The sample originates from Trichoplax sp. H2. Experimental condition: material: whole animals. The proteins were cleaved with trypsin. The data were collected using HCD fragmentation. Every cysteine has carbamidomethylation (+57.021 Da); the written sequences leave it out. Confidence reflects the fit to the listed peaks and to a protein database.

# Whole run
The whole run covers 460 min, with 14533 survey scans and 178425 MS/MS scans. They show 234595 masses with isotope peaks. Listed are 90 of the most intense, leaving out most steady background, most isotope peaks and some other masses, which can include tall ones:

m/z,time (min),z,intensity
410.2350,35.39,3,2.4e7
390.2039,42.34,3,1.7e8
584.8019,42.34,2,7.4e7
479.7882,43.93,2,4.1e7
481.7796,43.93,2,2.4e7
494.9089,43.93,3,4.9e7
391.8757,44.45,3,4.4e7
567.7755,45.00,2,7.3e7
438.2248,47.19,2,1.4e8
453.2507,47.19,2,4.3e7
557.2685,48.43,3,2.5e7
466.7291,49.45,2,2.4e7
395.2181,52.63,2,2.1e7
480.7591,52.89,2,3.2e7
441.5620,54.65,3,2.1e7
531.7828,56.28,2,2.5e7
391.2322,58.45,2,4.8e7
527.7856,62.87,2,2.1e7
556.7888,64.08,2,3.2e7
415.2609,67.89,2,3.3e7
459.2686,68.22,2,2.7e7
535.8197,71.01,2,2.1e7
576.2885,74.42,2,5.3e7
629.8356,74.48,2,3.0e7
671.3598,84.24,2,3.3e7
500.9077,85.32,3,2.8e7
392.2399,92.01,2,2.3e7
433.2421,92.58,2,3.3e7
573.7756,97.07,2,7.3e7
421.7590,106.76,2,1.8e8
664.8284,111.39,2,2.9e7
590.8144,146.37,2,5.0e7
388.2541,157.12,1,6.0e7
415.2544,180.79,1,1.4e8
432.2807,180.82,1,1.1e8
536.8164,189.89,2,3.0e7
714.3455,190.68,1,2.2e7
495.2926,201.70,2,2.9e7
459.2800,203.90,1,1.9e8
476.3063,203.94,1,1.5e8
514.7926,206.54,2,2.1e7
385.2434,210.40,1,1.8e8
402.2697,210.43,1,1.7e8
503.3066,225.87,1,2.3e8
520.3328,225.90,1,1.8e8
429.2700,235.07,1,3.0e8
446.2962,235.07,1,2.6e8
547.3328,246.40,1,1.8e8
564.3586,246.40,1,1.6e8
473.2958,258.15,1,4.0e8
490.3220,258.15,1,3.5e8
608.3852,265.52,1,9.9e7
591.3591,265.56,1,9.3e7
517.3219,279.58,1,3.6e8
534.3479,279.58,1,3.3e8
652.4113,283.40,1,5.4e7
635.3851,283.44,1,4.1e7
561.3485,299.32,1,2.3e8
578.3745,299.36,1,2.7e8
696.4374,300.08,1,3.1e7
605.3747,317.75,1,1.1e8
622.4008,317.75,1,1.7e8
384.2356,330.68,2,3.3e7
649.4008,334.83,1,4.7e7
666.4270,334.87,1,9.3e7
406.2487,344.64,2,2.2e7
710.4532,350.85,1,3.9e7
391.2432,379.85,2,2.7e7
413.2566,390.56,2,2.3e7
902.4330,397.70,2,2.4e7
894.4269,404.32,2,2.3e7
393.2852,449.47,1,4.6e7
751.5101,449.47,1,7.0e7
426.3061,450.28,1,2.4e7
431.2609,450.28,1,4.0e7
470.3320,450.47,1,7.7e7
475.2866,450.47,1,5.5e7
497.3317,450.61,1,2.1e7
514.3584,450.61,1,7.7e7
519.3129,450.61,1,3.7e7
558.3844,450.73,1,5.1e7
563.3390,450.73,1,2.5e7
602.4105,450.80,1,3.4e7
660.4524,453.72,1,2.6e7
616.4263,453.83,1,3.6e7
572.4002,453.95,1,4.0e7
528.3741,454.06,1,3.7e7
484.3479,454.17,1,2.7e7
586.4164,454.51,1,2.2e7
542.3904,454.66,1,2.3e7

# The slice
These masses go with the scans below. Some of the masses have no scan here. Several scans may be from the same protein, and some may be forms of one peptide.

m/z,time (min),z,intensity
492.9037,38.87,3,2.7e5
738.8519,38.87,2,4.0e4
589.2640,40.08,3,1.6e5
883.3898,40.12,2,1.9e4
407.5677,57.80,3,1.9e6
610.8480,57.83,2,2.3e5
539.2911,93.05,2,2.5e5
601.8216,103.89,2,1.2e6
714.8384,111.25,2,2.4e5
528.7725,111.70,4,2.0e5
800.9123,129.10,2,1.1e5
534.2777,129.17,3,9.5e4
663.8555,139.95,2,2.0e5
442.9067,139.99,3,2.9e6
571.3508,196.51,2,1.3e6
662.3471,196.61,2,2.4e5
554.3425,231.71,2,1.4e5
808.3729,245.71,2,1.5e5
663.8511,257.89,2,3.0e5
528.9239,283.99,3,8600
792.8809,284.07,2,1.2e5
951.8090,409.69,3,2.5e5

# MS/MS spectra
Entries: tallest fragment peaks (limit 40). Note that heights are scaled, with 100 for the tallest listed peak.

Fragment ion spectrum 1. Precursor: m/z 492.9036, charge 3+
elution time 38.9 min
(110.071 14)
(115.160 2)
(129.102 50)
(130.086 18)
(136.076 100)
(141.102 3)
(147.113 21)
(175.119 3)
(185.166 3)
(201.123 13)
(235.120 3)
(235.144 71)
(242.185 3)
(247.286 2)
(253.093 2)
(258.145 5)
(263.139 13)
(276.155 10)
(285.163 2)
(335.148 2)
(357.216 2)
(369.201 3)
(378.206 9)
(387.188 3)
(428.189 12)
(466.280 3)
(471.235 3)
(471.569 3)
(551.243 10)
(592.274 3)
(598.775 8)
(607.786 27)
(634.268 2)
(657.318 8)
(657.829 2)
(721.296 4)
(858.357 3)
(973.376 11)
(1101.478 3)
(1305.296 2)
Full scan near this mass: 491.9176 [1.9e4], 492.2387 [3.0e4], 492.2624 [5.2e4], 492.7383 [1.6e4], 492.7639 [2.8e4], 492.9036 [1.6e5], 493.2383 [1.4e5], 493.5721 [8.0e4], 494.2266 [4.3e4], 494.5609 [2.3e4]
Matched peaks: 147.11 [y(1)+ +K], 276.16 [y(2)+ +E], 634.27 [y(5)+ +NDE], 721.30 [y(6)+ +S], 858.36 [y(7)+ +H], 973.38 [y(8)+ +D], 1101.48 [y(9)+ +K], 551.24 [y(9)++], 607.79 [y(10)++ +L], 657.32 [y(11)++ +V], 263.14 [b(2)+ +YV], 129.10 [y(1)-H2O+], 130.09 [y(1)-NH3+], 258.15 [y(2)-H2O+], 387.19 [y(3)-H2O+], 598.78 [y(10)-H2O++], 592.27 [b(10)-H2O++], 235.14 [a(2)+], 242.19 [int(LK)], 253.09 [int(DH)], 110.07 [H immonium], 136.08 [Y immonium]
Ranked matches:
* YVLKDHSNDEEK (confidence 0.99)
Protein: Eukaryotic peptide chain release factor subunit 1 (TRIADDRAFT_33020, B3SBY1, Trichoplax adhaerens)

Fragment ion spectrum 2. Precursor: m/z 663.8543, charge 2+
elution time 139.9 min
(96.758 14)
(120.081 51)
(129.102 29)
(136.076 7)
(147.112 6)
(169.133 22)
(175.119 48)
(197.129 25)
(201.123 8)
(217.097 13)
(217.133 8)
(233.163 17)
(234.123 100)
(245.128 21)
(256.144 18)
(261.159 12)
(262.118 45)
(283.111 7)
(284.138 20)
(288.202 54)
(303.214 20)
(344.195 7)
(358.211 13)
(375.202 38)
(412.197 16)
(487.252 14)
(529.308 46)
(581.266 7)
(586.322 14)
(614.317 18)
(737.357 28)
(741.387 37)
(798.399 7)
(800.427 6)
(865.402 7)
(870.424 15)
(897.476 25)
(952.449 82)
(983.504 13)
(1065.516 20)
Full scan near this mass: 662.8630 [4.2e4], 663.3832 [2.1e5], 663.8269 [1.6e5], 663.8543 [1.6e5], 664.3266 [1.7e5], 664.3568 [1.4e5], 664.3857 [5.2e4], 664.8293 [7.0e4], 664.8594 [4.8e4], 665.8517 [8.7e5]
Matched peaks: 175.12 [y(1)+ +R], 303.21 [y(2)+ +K], 529.31 [y(4)+ +PE], 741.39 [y(6)+ +PD], 870.42 [y(7)+ +E], 983.50 [y(8)+ +L], 614.32 [y(10)++ +PF], 197.13 [b(2)+ +VP], 344.20 [b(3)+ +F], 586.32 [b(5)+ +LE], 798.40 [b(7)+ +PD], 169.13 [a(2)+], 358.21 [int(PFL)], 487.25 [int(PFLE)], 120.08 [F immonium]
Ranked matches:
* VPFLEPDPEKR (confidence 0.99)
Protein: glutathione transferase (TRIADDRAFT_63816, B3RU75, Trichoplax adhaerens)

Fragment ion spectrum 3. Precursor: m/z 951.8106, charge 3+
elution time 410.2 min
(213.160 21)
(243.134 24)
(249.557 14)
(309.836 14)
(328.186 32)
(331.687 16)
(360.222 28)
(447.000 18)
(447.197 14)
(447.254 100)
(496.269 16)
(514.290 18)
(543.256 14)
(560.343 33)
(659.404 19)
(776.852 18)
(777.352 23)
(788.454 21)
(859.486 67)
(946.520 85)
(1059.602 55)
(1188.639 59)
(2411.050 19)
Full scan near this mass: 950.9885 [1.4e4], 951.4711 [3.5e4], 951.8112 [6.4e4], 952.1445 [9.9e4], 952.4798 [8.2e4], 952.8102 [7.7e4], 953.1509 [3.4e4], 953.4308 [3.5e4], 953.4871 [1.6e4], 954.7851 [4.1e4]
Matched peaks: 360.22 [y(3)+ +NVK], 447.25 [y(4)+ +S], 560.34 [y(5)+ +L], 659.40 [y(6)+ +V], 788.45 [y(7)+ +E], 859.49 [y(8)+ +A], 946.52 [y(9)+ +S], 1059.60 [y(10)+ +L], 1188.64 [y(11)+ +E], 213.16 [b(2)+ +LV], 328.19 [b(3)+ +D], 514.29 [b(5)+ +VS], 496.27 [b(5)-H2O+], 243.13 [int(IE)], 447.20 [int(GFNQ)]
Ranked matches:
* LVDVSYGGEN(+0.98)GFNQAIELSAEVLSNVK (confidence 0.70)
* LVDVSYGGENGFN(+0.98)QAIELSAEVLSNVK (confidence 0.15)
Protein: Eukaryotic peptide chain release factor subunit 1 (TRIADDRAFT_33020, B3SBY1, Trichoplax adhaerens)

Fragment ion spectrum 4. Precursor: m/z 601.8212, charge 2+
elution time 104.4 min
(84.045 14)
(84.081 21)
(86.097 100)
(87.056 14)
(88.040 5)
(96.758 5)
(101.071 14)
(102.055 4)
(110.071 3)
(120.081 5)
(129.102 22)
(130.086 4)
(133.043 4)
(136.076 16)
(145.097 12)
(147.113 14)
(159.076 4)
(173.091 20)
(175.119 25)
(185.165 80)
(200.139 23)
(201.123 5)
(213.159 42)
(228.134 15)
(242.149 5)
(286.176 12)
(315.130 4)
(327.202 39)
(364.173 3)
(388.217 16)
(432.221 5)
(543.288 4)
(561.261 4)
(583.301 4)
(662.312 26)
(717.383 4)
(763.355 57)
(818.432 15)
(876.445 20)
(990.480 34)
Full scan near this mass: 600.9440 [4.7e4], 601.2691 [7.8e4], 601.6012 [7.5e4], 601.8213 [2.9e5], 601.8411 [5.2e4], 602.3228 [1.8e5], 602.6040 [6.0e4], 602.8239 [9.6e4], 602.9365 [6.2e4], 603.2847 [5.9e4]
Matched peaks: 175.12 [y(1)+ +R], 432.22 [y(3)+ +QE], 561.26 [y(4)+ +E], 662.31 [y(5)+ +T], 763.36 [y(6)+ +T], 876.45 [y(7)+ +L], 990.48 [y(8)+ +N], 213.16 [b(2)+ +VL], 327.20 [b(3)+ +N], 543.29 [y(9)-H2O++], 185.17 [a(2)+], 200.14 [int(LN-CO)], 228.13 [int(LN)], 84.05 [E-H2O immonium], 86.10 [L/I immonium], 87.06 [N immonium], 101.07 [Q immonium], 102.06 [E immonium]
Ranked matches:
* VLNLTTEQER (confidence 0.99)
Protein: Eukaryotic peptide chain release factor subunit 1 (TRIADDRAFT_33020, B3SBY1, Trichoplax adhaerens)

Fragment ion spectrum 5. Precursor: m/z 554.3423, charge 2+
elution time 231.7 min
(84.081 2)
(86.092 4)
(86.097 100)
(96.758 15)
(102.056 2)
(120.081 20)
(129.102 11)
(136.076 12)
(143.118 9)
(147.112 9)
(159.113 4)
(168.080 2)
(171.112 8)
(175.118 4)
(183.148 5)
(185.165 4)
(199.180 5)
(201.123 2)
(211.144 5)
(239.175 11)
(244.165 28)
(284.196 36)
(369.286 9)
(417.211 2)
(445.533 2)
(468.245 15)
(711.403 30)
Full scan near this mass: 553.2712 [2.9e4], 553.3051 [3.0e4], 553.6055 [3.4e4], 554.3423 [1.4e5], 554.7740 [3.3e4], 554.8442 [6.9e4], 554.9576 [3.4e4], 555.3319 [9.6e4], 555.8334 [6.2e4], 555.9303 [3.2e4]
Matched peaks: 147.11 [y(1)+ +K], 244.17 [y(2)+ +P], 711.40 [y(7)+], 171.11 [b(2)+ +LG], 284.20 [b(3)+ +L], 129.10 [y(1)-H2O+], 143.12 [a(2)+], 183.15 [int(IP-CO)], 211.14 [int(IP)], 468.25 [int(PIAAD)], 84.08 [K-NH3 immonium], 86.10 [L/I immonium]
Ranked matches:
* LGLIPIAADPK (confidence 0.99)
Protein: DNA-directed RNA polymerases I and III subunit RPAC1 (TRIADDRAFT_59063, B3S4F3, Trichoplax adhaerens)

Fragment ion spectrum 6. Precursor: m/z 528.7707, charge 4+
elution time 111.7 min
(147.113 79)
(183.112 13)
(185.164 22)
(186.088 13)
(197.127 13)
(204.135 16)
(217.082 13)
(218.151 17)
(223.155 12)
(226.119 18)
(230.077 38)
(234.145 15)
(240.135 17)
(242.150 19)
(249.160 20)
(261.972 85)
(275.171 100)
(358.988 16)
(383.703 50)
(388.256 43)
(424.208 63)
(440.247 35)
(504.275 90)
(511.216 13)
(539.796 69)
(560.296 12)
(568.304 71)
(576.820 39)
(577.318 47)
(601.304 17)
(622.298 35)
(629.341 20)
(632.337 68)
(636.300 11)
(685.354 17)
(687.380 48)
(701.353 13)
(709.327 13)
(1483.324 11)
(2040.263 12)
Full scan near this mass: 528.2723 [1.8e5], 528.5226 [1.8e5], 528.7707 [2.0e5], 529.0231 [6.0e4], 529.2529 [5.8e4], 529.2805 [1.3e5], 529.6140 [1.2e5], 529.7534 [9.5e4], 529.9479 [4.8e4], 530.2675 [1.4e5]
Matched peaks: nothing assigned
Ranked matches: no confident match

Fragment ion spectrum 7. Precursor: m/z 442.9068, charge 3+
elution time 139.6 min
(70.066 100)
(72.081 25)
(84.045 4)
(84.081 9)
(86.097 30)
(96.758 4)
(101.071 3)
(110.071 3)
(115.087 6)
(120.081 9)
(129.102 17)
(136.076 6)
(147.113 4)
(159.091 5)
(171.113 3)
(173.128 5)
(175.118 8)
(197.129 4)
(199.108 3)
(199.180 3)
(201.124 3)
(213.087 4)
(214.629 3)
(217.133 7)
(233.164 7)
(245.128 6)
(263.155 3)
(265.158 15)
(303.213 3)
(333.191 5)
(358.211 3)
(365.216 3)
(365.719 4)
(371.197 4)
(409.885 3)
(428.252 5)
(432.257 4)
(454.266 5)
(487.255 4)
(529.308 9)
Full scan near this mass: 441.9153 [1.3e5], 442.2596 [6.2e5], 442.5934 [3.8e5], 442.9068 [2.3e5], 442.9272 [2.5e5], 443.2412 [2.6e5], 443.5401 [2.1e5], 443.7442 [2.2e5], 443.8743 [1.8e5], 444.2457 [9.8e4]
The same neutral mass as scan 2, at another charge and at about the same time. Recurring here: that scan's b(2)+, y(1)+, y(2)+ and y(4)+.
Matched peaks: 175.12 [y(1)+ +R], 303.21 [y(2)+ +K], 432.26 [y(3)+ +E], 529.31 [y(4)+ +P], 265.16 [y(4)++], 371.20 [y(6)++ +PD], 409.89 [y(10)+++], 197.13 [b(2)+ +VP], 213.09 [int(PD)], 217.13 [int(PF-CO)], 245.13 [int(PF)], 358.21 [int(PFL)], 487.26 [int(PFLE)], 70.07 [P immonium], 72.08 [V immonium], 84.05 [E-H2O immonium], 84.08 [K-NH3 immonium], 86.10 [L/I immonium], 120.08 [F immonium]
Ranked matches:
* VPFLEPDPEKR (confidence 0.99)
Protein: glutathione transferase (TRIADDRAFT_63816, B3RU75, Trichoplax adhaerens)

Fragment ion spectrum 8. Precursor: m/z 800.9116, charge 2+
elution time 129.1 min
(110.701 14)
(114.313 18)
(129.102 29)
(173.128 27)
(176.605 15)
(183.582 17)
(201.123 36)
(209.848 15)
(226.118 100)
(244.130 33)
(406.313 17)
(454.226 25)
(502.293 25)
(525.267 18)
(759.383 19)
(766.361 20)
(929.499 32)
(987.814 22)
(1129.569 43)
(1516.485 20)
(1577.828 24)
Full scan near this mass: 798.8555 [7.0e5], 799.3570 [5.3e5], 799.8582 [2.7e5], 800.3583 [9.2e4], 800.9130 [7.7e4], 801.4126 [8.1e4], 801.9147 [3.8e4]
Matched peaks: 502.29 [y(4)+], 929.50 [y(8)+], 1129.57 [y(10)+ +AE], 244.13 [b(3)+ +AAT], 129.10 [y(1)-H2O+], 226.12 [b(3)-H2O+], 454.23 [b(5)-H2O+], 525.27 [b(6)-H2O+], 173.13 [int(TV-CO)], 201.12 [int(TV)]
Ranked matches:
* AATVEAEGIQENLQK (confidence 0.90)
Protein: Rho-GAP domain-containing protein (TRIADDRAFT_59414, B3S504, Trichoplax adhaerens)

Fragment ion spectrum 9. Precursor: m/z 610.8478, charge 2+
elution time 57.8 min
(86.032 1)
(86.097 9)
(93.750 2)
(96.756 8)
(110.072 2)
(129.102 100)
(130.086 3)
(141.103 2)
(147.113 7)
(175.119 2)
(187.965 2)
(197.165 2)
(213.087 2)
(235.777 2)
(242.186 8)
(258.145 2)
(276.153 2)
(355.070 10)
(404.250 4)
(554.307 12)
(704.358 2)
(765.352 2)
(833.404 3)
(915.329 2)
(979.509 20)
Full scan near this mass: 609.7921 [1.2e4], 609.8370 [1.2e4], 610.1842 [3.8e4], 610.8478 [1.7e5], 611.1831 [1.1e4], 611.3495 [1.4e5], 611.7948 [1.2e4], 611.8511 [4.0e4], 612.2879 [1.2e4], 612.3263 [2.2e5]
Matched peaks: 147.11 [y(1)+ +K], 276.15 [y(2)+ +E], 404.25 [y(3)+ +K], 979.51 [y(8)+], 554.31 [y(9)++ +K], 242.19 [b(2)+ +IK], 704.36 [b(6)+], 129.10 [y(1)-H2O+], 130.09 [y(1)-NH3+], 258.15 [y(2)-H2O+], 86.10 [L/I immonium]
Ranked matches:
* IKGEEFIKEK (confidence 0.99)
Protein: glutathione transferase (TRIADDRAFT_63816, B3RU75, Trichoplax adhaerens)

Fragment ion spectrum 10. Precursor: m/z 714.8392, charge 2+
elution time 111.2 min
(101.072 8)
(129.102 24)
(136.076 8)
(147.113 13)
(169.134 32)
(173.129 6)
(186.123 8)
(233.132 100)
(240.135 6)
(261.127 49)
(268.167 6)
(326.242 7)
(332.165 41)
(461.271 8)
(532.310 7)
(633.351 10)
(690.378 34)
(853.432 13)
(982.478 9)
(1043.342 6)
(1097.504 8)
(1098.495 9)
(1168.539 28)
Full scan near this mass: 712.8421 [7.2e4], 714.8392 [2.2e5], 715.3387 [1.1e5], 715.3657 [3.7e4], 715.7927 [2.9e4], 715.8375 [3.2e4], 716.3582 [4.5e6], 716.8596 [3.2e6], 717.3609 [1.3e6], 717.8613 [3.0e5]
Matched peaks: 147.11 [y(1)+ +K], 461.27 [y(4)+ +SNI], 532.31 [y(5)+ +A], 633.35 [y(6)+ +T], 690.38 [y(7)+ +G], 853.43 [y(8)+ +Y], 982.48 [y(9)+ +E], 1097.50 [y(10)+ +D], 1168.54 [y(11)+ +A], 261.13 [b(2)+ +M(+15.99)L], 332.17 [b(3)+ +A], 129.10 [y(1)-H2O+], 268.17 [b(3)-CH4SO+], 233.13 [a(2)+], 136.08 [Y immonium]
Ranked matches:
* M(+15.99)LADEYGTASNIK (confidence 0.99)
Protein: Eukaryotic peptide chain release factor subunit 1 (TRIADDRAFT_33020, B3SBY1, Trichoplax adhaerens)

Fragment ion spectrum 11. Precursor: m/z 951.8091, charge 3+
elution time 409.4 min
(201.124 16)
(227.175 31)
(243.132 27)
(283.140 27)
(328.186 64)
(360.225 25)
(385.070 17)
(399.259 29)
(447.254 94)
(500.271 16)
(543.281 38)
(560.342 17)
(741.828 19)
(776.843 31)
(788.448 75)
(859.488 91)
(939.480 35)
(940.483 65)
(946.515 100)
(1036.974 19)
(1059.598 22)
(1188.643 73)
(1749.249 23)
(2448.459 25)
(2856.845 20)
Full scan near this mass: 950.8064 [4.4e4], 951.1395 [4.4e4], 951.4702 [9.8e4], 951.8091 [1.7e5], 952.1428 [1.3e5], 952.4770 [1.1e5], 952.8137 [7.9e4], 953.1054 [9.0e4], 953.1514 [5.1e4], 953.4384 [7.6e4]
Matched peaks: 360.23 [y(3)+ +NVK], 447.25 [y(4)+ +S], 560.34 [y(5)+ +L], 788.45 [y(7)+ +EV], 859.49 [y(8)+ +A], 946.52 [y(9)+ +S], 1059.60 [y(10)+ +L], 1188.64 [y(11)+ +E], 328.19 [b(3)+ +LVD], 201.12 [int(LS)], 243.13 [int(IE)]
Ranked matches:
* LVDVSYGGEN(+0.98)GFNQAIELSAEVLSNVK (confidence 0.70)
* LVDVSYGGENGFN(+0.98)QAIELSAEVLSNVK (confidence 0.15)
Protein: Eukaryotic peptide chain release factor subunit 1 (TRIADDRAFT_33020, B3SBY1, Trichoplax adhaerens)

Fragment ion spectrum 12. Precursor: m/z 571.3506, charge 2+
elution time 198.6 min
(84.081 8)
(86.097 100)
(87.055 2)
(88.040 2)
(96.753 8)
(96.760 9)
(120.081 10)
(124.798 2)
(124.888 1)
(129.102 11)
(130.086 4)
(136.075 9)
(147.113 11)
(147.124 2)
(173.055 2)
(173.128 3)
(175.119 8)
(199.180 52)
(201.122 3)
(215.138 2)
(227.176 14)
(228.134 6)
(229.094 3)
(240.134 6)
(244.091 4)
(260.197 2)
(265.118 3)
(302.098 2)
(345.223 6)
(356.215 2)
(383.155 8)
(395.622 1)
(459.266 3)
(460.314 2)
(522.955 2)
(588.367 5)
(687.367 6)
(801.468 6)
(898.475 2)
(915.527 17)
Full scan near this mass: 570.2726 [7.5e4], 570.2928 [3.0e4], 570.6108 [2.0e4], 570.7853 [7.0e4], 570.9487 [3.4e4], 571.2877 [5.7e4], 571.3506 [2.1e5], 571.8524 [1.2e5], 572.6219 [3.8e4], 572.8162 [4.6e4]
Matched peaks: 147.11 [y(1)+ +K], 260.20 [y(2)+ +L], 460.31 [y(4)+ +SL], 588.37 [y(5)+ +Q], 915.53 [y(8)+ +NNV], 227.18 [b(2)+ +LI], 129.10 [y(1)-H2O+], 130.09 [y(1)-NH3+], 199.18 [a(2)+], 173.13 [int(SL-CO)], 201.12 [int(SL)], 228.13 [int(IN)], 229.09 [int(NN)], 84.08 [K-NH3 immonium], 86.10 [L/I immonium], 87.06 [N immonium]
Ranked matches:
* LINNVQSLLK (confidence 0.99)
Protein: glutathione transferase (TRIADDRAFT_63816, B3RU75, Trichoplax adhaerens)

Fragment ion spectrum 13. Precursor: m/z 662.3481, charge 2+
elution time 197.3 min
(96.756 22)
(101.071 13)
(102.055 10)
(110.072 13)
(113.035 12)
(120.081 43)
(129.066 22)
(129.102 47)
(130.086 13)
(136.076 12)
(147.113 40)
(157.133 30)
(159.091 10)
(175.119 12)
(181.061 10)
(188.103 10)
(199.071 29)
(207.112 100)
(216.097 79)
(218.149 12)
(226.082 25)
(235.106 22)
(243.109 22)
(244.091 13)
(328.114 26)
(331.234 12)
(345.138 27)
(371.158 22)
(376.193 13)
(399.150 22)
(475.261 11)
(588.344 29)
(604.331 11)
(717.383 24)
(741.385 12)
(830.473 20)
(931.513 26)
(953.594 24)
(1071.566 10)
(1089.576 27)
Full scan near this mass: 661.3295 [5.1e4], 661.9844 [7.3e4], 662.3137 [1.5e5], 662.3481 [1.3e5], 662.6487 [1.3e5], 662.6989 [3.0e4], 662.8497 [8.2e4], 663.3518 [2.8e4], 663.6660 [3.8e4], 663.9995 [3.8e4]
Matched peaks: 175.12 [y(1)+ +R], 376.19 [y(3)+ +SN], 475.26 [y(4)+ +V], 588.34 [y(5)+ +I], 717.38 [y(6)+ +E], 830.47 [y(7)+ +L], 931.51 [y(8)+ +T], 1089.58 [y(10)+ +GT], 235.11 [b(2)+ +SF], 1071.57 [y(10)-H2O+], 207.11 [a(2)+], 102.06 [E immonium], 120.08 [F immonium]
Ranked matches:
* SFGTTLEIVSNR (confidence 0.99)
Protein: Eukaryotic peptide chain release factor subunit 1 (TRIADDRAFT_33020, B3SBY1, Trichoplax adhaerens)

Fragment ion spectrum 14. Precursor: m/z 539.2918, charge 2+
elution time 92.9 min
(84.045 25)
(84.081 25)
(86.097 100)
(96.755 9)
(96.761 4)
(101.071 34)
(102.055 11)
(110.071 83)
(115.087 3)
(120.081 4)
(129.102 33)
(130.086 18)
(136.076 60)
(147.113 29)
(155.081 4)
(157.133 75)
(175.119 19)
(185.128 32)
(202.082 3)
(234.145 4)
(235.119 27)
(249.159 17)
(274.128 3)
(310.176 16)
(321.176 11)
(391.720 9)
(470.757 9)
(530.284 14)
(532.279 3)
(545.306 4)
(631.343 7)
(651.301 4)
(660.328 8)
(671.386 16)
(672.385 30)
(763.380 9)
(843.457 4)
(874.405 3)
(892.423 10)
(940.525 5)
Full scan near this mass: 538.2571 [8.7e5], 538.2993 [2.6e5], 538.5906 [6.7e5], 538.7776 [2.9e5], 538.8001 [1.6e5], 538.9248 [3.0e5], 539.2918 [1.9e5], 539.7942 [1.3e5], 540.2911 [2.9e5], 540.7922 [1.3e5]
Matched peaks: 147.11 [y(1)+ +K], 310.18 [y(2)+ +Y], 843.46 [y(7)+], 940.53 [y(8)+ +P], 470.76 [y(8)++], 235.12 [b(2)+ +HP], 129.10 [y(1)-H2O+], 130.09 [y(1)-NH3+], 530.28 [precursor-H2O++], 532.28 [int(PSLYA)], 631.34 [int(PSLYAV)], 84.08 [K-NH3 immonium], 86.10 [L/I immonium], 110.07 [H immonium], 136.08 [Y immonium]
Ranked matches:
* HPSLYAVYK (confidence 0.90)
Protein: glutathione transferase (TRIADDRAFT_63816, B3RU75, Trichoplax adhaerens)

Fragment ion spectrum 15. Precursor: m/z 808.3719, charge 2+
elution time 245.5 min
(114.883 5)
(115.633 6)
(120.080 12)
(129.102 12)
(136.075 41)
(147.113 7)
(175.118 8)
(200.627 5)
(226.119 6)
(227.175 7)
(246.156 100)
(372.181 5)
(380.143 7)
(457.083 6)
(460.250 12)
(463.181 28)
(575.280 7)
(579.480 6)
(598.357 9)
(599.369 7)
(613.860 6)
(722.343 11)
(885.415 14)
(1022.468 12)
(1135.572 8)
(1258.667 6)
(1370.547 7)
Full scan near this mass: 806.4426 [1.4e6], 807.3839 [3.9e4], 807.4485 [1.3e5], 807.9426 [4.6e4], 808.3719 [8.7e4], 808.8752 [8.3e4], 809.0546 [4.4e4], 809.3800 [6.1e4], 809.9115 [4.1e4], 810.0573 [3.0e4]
Matched peaks: 175.12 [y(1)+ +R], 246.16 [y(2)+ +A], 460.25 [y(4)+ +VD], 575.28 [y(5)+ +D], 722.34 [y(6)+ +F], 885.42 [y(7)+ +Y], 1022.47 [y(8)+ +H], 1135.57 [y(9)+ +L], 380.14 [b(3)+ +(+42.01)-SSY], 463.18 [b(4)-H2O+], 120.08 [F immonium], 136.08 [Y immonium]
Ranked matches:
* (+42.01)-SSYTLHYFDVDAR (confidence 0.99)
Protein: glutathione transferase (TRIADDRAFT_63816, B3RU75, Trichoplax adhaerens)

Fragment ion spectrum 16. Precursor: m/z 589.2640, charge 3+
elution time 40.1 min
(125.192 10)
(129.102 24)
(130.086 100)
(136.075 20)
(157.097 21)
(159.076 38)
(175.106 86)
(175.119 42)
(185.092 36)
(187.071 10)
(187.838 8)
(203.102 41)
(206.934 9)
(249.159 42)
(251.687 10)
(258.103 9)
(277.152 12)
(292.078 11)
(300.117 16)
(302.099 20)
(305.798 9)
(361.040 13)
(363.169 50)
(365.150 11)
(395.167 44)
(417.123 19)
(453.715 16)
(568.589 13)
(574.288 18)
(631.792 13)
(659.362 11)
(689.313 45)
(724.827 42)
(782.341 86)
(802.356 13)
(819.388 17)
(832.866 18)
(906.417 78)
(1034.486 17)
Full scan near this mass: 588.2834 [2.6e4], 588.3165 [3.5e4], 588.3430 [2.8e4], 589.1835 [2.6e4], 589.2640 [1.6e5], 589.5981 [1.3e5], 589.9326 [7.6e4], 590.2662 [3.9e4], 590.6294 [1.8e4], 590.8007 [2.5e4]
Matched peaks: 175.12 [y(1)+ +R], 659.36 [y(5)+], 819.39 [y(6)+ +C], 906.42 [y(7)+ +S], 453.72 [y(7)++], 1034.49 [y(8)+ +Q], 574.29 [y(9)++ +L], 631.79 [y(10)++ +D], 689.31 [y(11)++ +D], 724.83 [y(12)++ +A], 782.34 [y(13)++ +D], 832.87 [y(14)++ +T], 203.10 [b(2)+ +TT], 802.36 [y(6)-NH3+], 185.09 [b(2)-H2O+], 300.12 [b(3)-H2O+], 175.11 [a(2)+], 159.08 [int(DA-CO)], 187.07 [int(DA)], 302.10 [int(DAD)], 417.12 [int(DADD)]
Ranked matches:
* TTDADDLQSCQNNKR (confidence 0.99)
Protein: Katanin p80 WD40 repeat-containing subunit B1 (KATNB1, B3RIM3, Trichoplax adhaerens)

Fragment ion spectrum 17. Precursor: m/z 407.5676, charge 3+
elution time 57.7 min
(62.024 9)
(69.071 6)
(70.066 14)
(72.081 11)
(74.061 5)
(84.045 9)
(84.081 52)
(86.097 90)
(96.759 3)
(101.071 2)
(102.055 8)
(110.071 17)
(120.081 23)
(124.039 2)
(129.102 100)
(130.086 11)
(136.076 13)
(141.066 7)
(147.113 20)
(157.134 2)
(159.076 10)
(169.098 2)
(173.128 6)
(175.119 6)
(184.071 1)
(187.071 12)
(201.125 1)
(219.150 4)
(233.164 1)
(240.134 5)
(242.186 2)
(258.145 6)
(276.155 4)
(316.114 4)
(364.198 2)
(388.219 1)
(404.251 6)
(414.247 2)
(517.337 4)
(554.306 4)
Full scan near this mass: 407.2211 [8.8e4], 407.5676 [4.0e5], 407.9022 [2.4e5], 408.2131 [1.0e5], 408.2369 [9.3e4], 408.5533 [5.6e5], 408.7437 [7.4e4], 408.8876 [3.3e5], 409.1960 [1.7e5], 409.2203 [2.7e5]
The same neutral mass as scan 9, in a different charge state and at about the same time. Recurring here: scan 9's b(2)+, y(1)+, y(2)+, y(3)+ and y(9)++.
Matched peaks: 147.11 [y(1)+ +K], 74.06 [y(1)++], 276.16 [y(2)+ +E], 404.25 [y(3)+ +K], 517.34 [y(4)+ +I], 554.31 [y(9)++], 242.19 [b(2)+ +IK], 129.10 [y(1)-H2O+], 130.09 [y(1)-NH3+], 258.15 [y(2)-H2O+], 388.22 [y(6)-H2O++], 316.11 [int(GEE)], 84.05 [E-H2O immonium], 84.08 [K-NH3 immonium], 86.10 [L/I immonium], 102.06 [E immonium], 120.08 [F immonium]
Ranked matches:
* IKGEEFIKEK (confidence 0.99)
Protein: glutathione transferase (TRIADDRAFT_63816, B3RU75, Trichoplax adhaerens)

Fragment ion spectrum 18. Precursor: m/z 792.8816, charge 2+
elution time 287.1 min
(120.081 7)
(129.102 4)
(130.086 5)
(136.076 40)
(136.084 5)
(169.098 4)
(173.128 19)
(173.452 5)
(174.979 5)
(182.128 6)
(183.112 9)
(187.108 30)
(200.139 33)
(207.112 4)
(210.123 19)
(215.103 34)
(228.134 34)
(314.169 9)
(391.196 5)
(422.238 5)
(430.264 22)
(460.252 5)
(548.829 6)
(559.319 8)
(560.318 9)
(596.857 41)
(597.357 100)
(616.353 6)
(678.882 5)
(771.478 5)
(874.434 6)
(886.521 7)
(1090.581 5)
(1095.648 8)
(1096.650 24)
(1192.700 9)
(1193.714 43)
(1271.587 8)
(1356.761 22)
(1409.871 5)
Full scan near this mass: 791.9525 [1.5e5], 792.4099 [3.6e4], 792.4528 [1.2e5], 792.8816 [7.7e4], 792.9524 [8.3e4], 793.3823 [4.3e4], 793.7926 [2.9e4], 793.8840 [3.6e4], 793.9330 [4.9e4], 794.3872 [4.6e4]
Matched peaks: 430.26 [y(4)+], 616.35 [y(5)+ +W], 874.43 [y(7)+ +EE], 1271.59 [y(10)+ +YSF], 215.10 [b(2)+ +DV], 314.17 [b(3)+ +V], 129.10 [y(1)-H2O+], 130.09 [y(1)-NH3+], 187.11 [a(2)+], 120.08 [F immonium], 136.08 [Y immonium]
Ranked matches:
* DVVYSFEEWPSVK (confidence 0.90)
Protein: glutathione transferase (TRIADDRAFT_63816, B3RU75, Trichoplax adhaerens)
Looks chimeric with: QVYPPINVLPSLSR/2 at m/z 791.95, with 228.13 [b(2)+], 391.20 [b(3)+], 559.32 [y(5)+], 1095.65 [y(10)+], 1192.70 [y(11)+]

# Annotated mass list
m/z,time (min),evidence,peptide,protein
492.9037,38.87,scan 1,YVLKDHSNDEEK,Eukaryotic peptide chain release factor subunit 1 (B3SBY1)
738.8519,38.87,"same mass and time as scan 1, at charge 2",YVLKDHSNDEEK,Eukaryotic peptide chain release factor subunit 1 (B3SBY1)
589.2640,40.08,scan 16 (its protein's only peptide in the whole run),TTDADDLQSCQNNKR,KATNB1 (rests on one peptide)
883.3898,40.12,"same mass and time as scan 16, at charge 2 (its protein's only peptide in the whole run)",TTDADDLQSCQNNKR,KATNB1 (rests on one peptide)
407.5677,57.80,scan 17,IKGEEFIKEK,glutathione transferase (B3RU75)
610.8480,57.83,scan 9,IKGEEFIKEK,glutathione transferase (B3RU75)
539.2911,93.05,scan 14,HPSLYAVYK,glutathione transferase (B3RU75)
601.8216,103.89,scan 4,VLNLTTEQER,Eukaryotic peptide chain release factor subunit 1 (B3SBY1)
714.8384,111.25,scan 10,M(+15.99)LADEYGTASNIK,Eukaryotic peptide chain release factor subunit 1 (B3SBY1)
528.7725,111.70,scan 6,unknown,-
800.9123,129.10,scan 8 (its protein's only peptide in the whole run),AATVEAEGIQENLQK,Rho-GAP domain-containing protein (B3S504) (rests on one peptide)
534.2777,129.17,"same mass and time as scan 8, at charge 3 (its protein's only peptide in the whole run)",AATVEAEGIQENLQK,Rho-GAP domain-containing protein (B3S504) (rests on one peptide)
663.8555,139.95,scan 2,VPFLEPDPEKR,glutathione transferase (B3RU75)
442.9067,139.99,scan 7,VPFLEPDPEKR,glutathione transferase (B3RU75)
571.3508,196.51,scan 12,LINNVQSLLK,glutathione transferase (B3RU75)
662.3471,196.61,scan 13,SFGTTLEIVSNR,Eukaryotic peptide chain release factor subunit 1 (B3SBY1)
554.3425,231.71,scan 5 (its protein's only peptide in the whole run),LGLIPIAADPK,DNA-directed RNA polymerases I and III subunit RPAC1 (B3S4F3) (rests on one peptide)
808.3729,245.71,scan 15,(+42.01)-SSYTLHYFDVDAR,glutathione transferase (B3RU75)
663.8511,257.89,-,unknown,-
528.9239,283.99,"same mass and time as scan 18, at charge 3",DVVYSFEEWPSVK,glutathione transferase (B3RU75)
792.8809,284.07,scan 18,DVVYSFEEWPSVK,glutathione transferase (B3RU75)
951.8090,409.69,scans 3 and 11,LVDVSYGGEN(+0.98)GFNQAIELSAEVLSNVK (uncertain),Eukaryotic peptide chain release factor subunit 1 (B3SBY1)

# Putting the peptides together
- Scans 1, 3, 4, 10, 11 and 13: 5 peptides of Eukaryotic peptide chain release factor subunit 1 (TRIADDRAFT_33020, B3SBY1, Trichoplax adhaerens). These scans cover residues 50-62, 252-278, 330-351 and 383-394 of its 435 residues.
- Scans 2, 7, 9, 12, 14, 15, 17 and 18: 6 peptides of glutathione transferase (TRIADDRAFT_63816, B3RU75, Trichoplax adhaerens). These scans cover residues 2-14, 31-43, 108-118, 120-129, 165-174 and 180-188 of its 208 residues.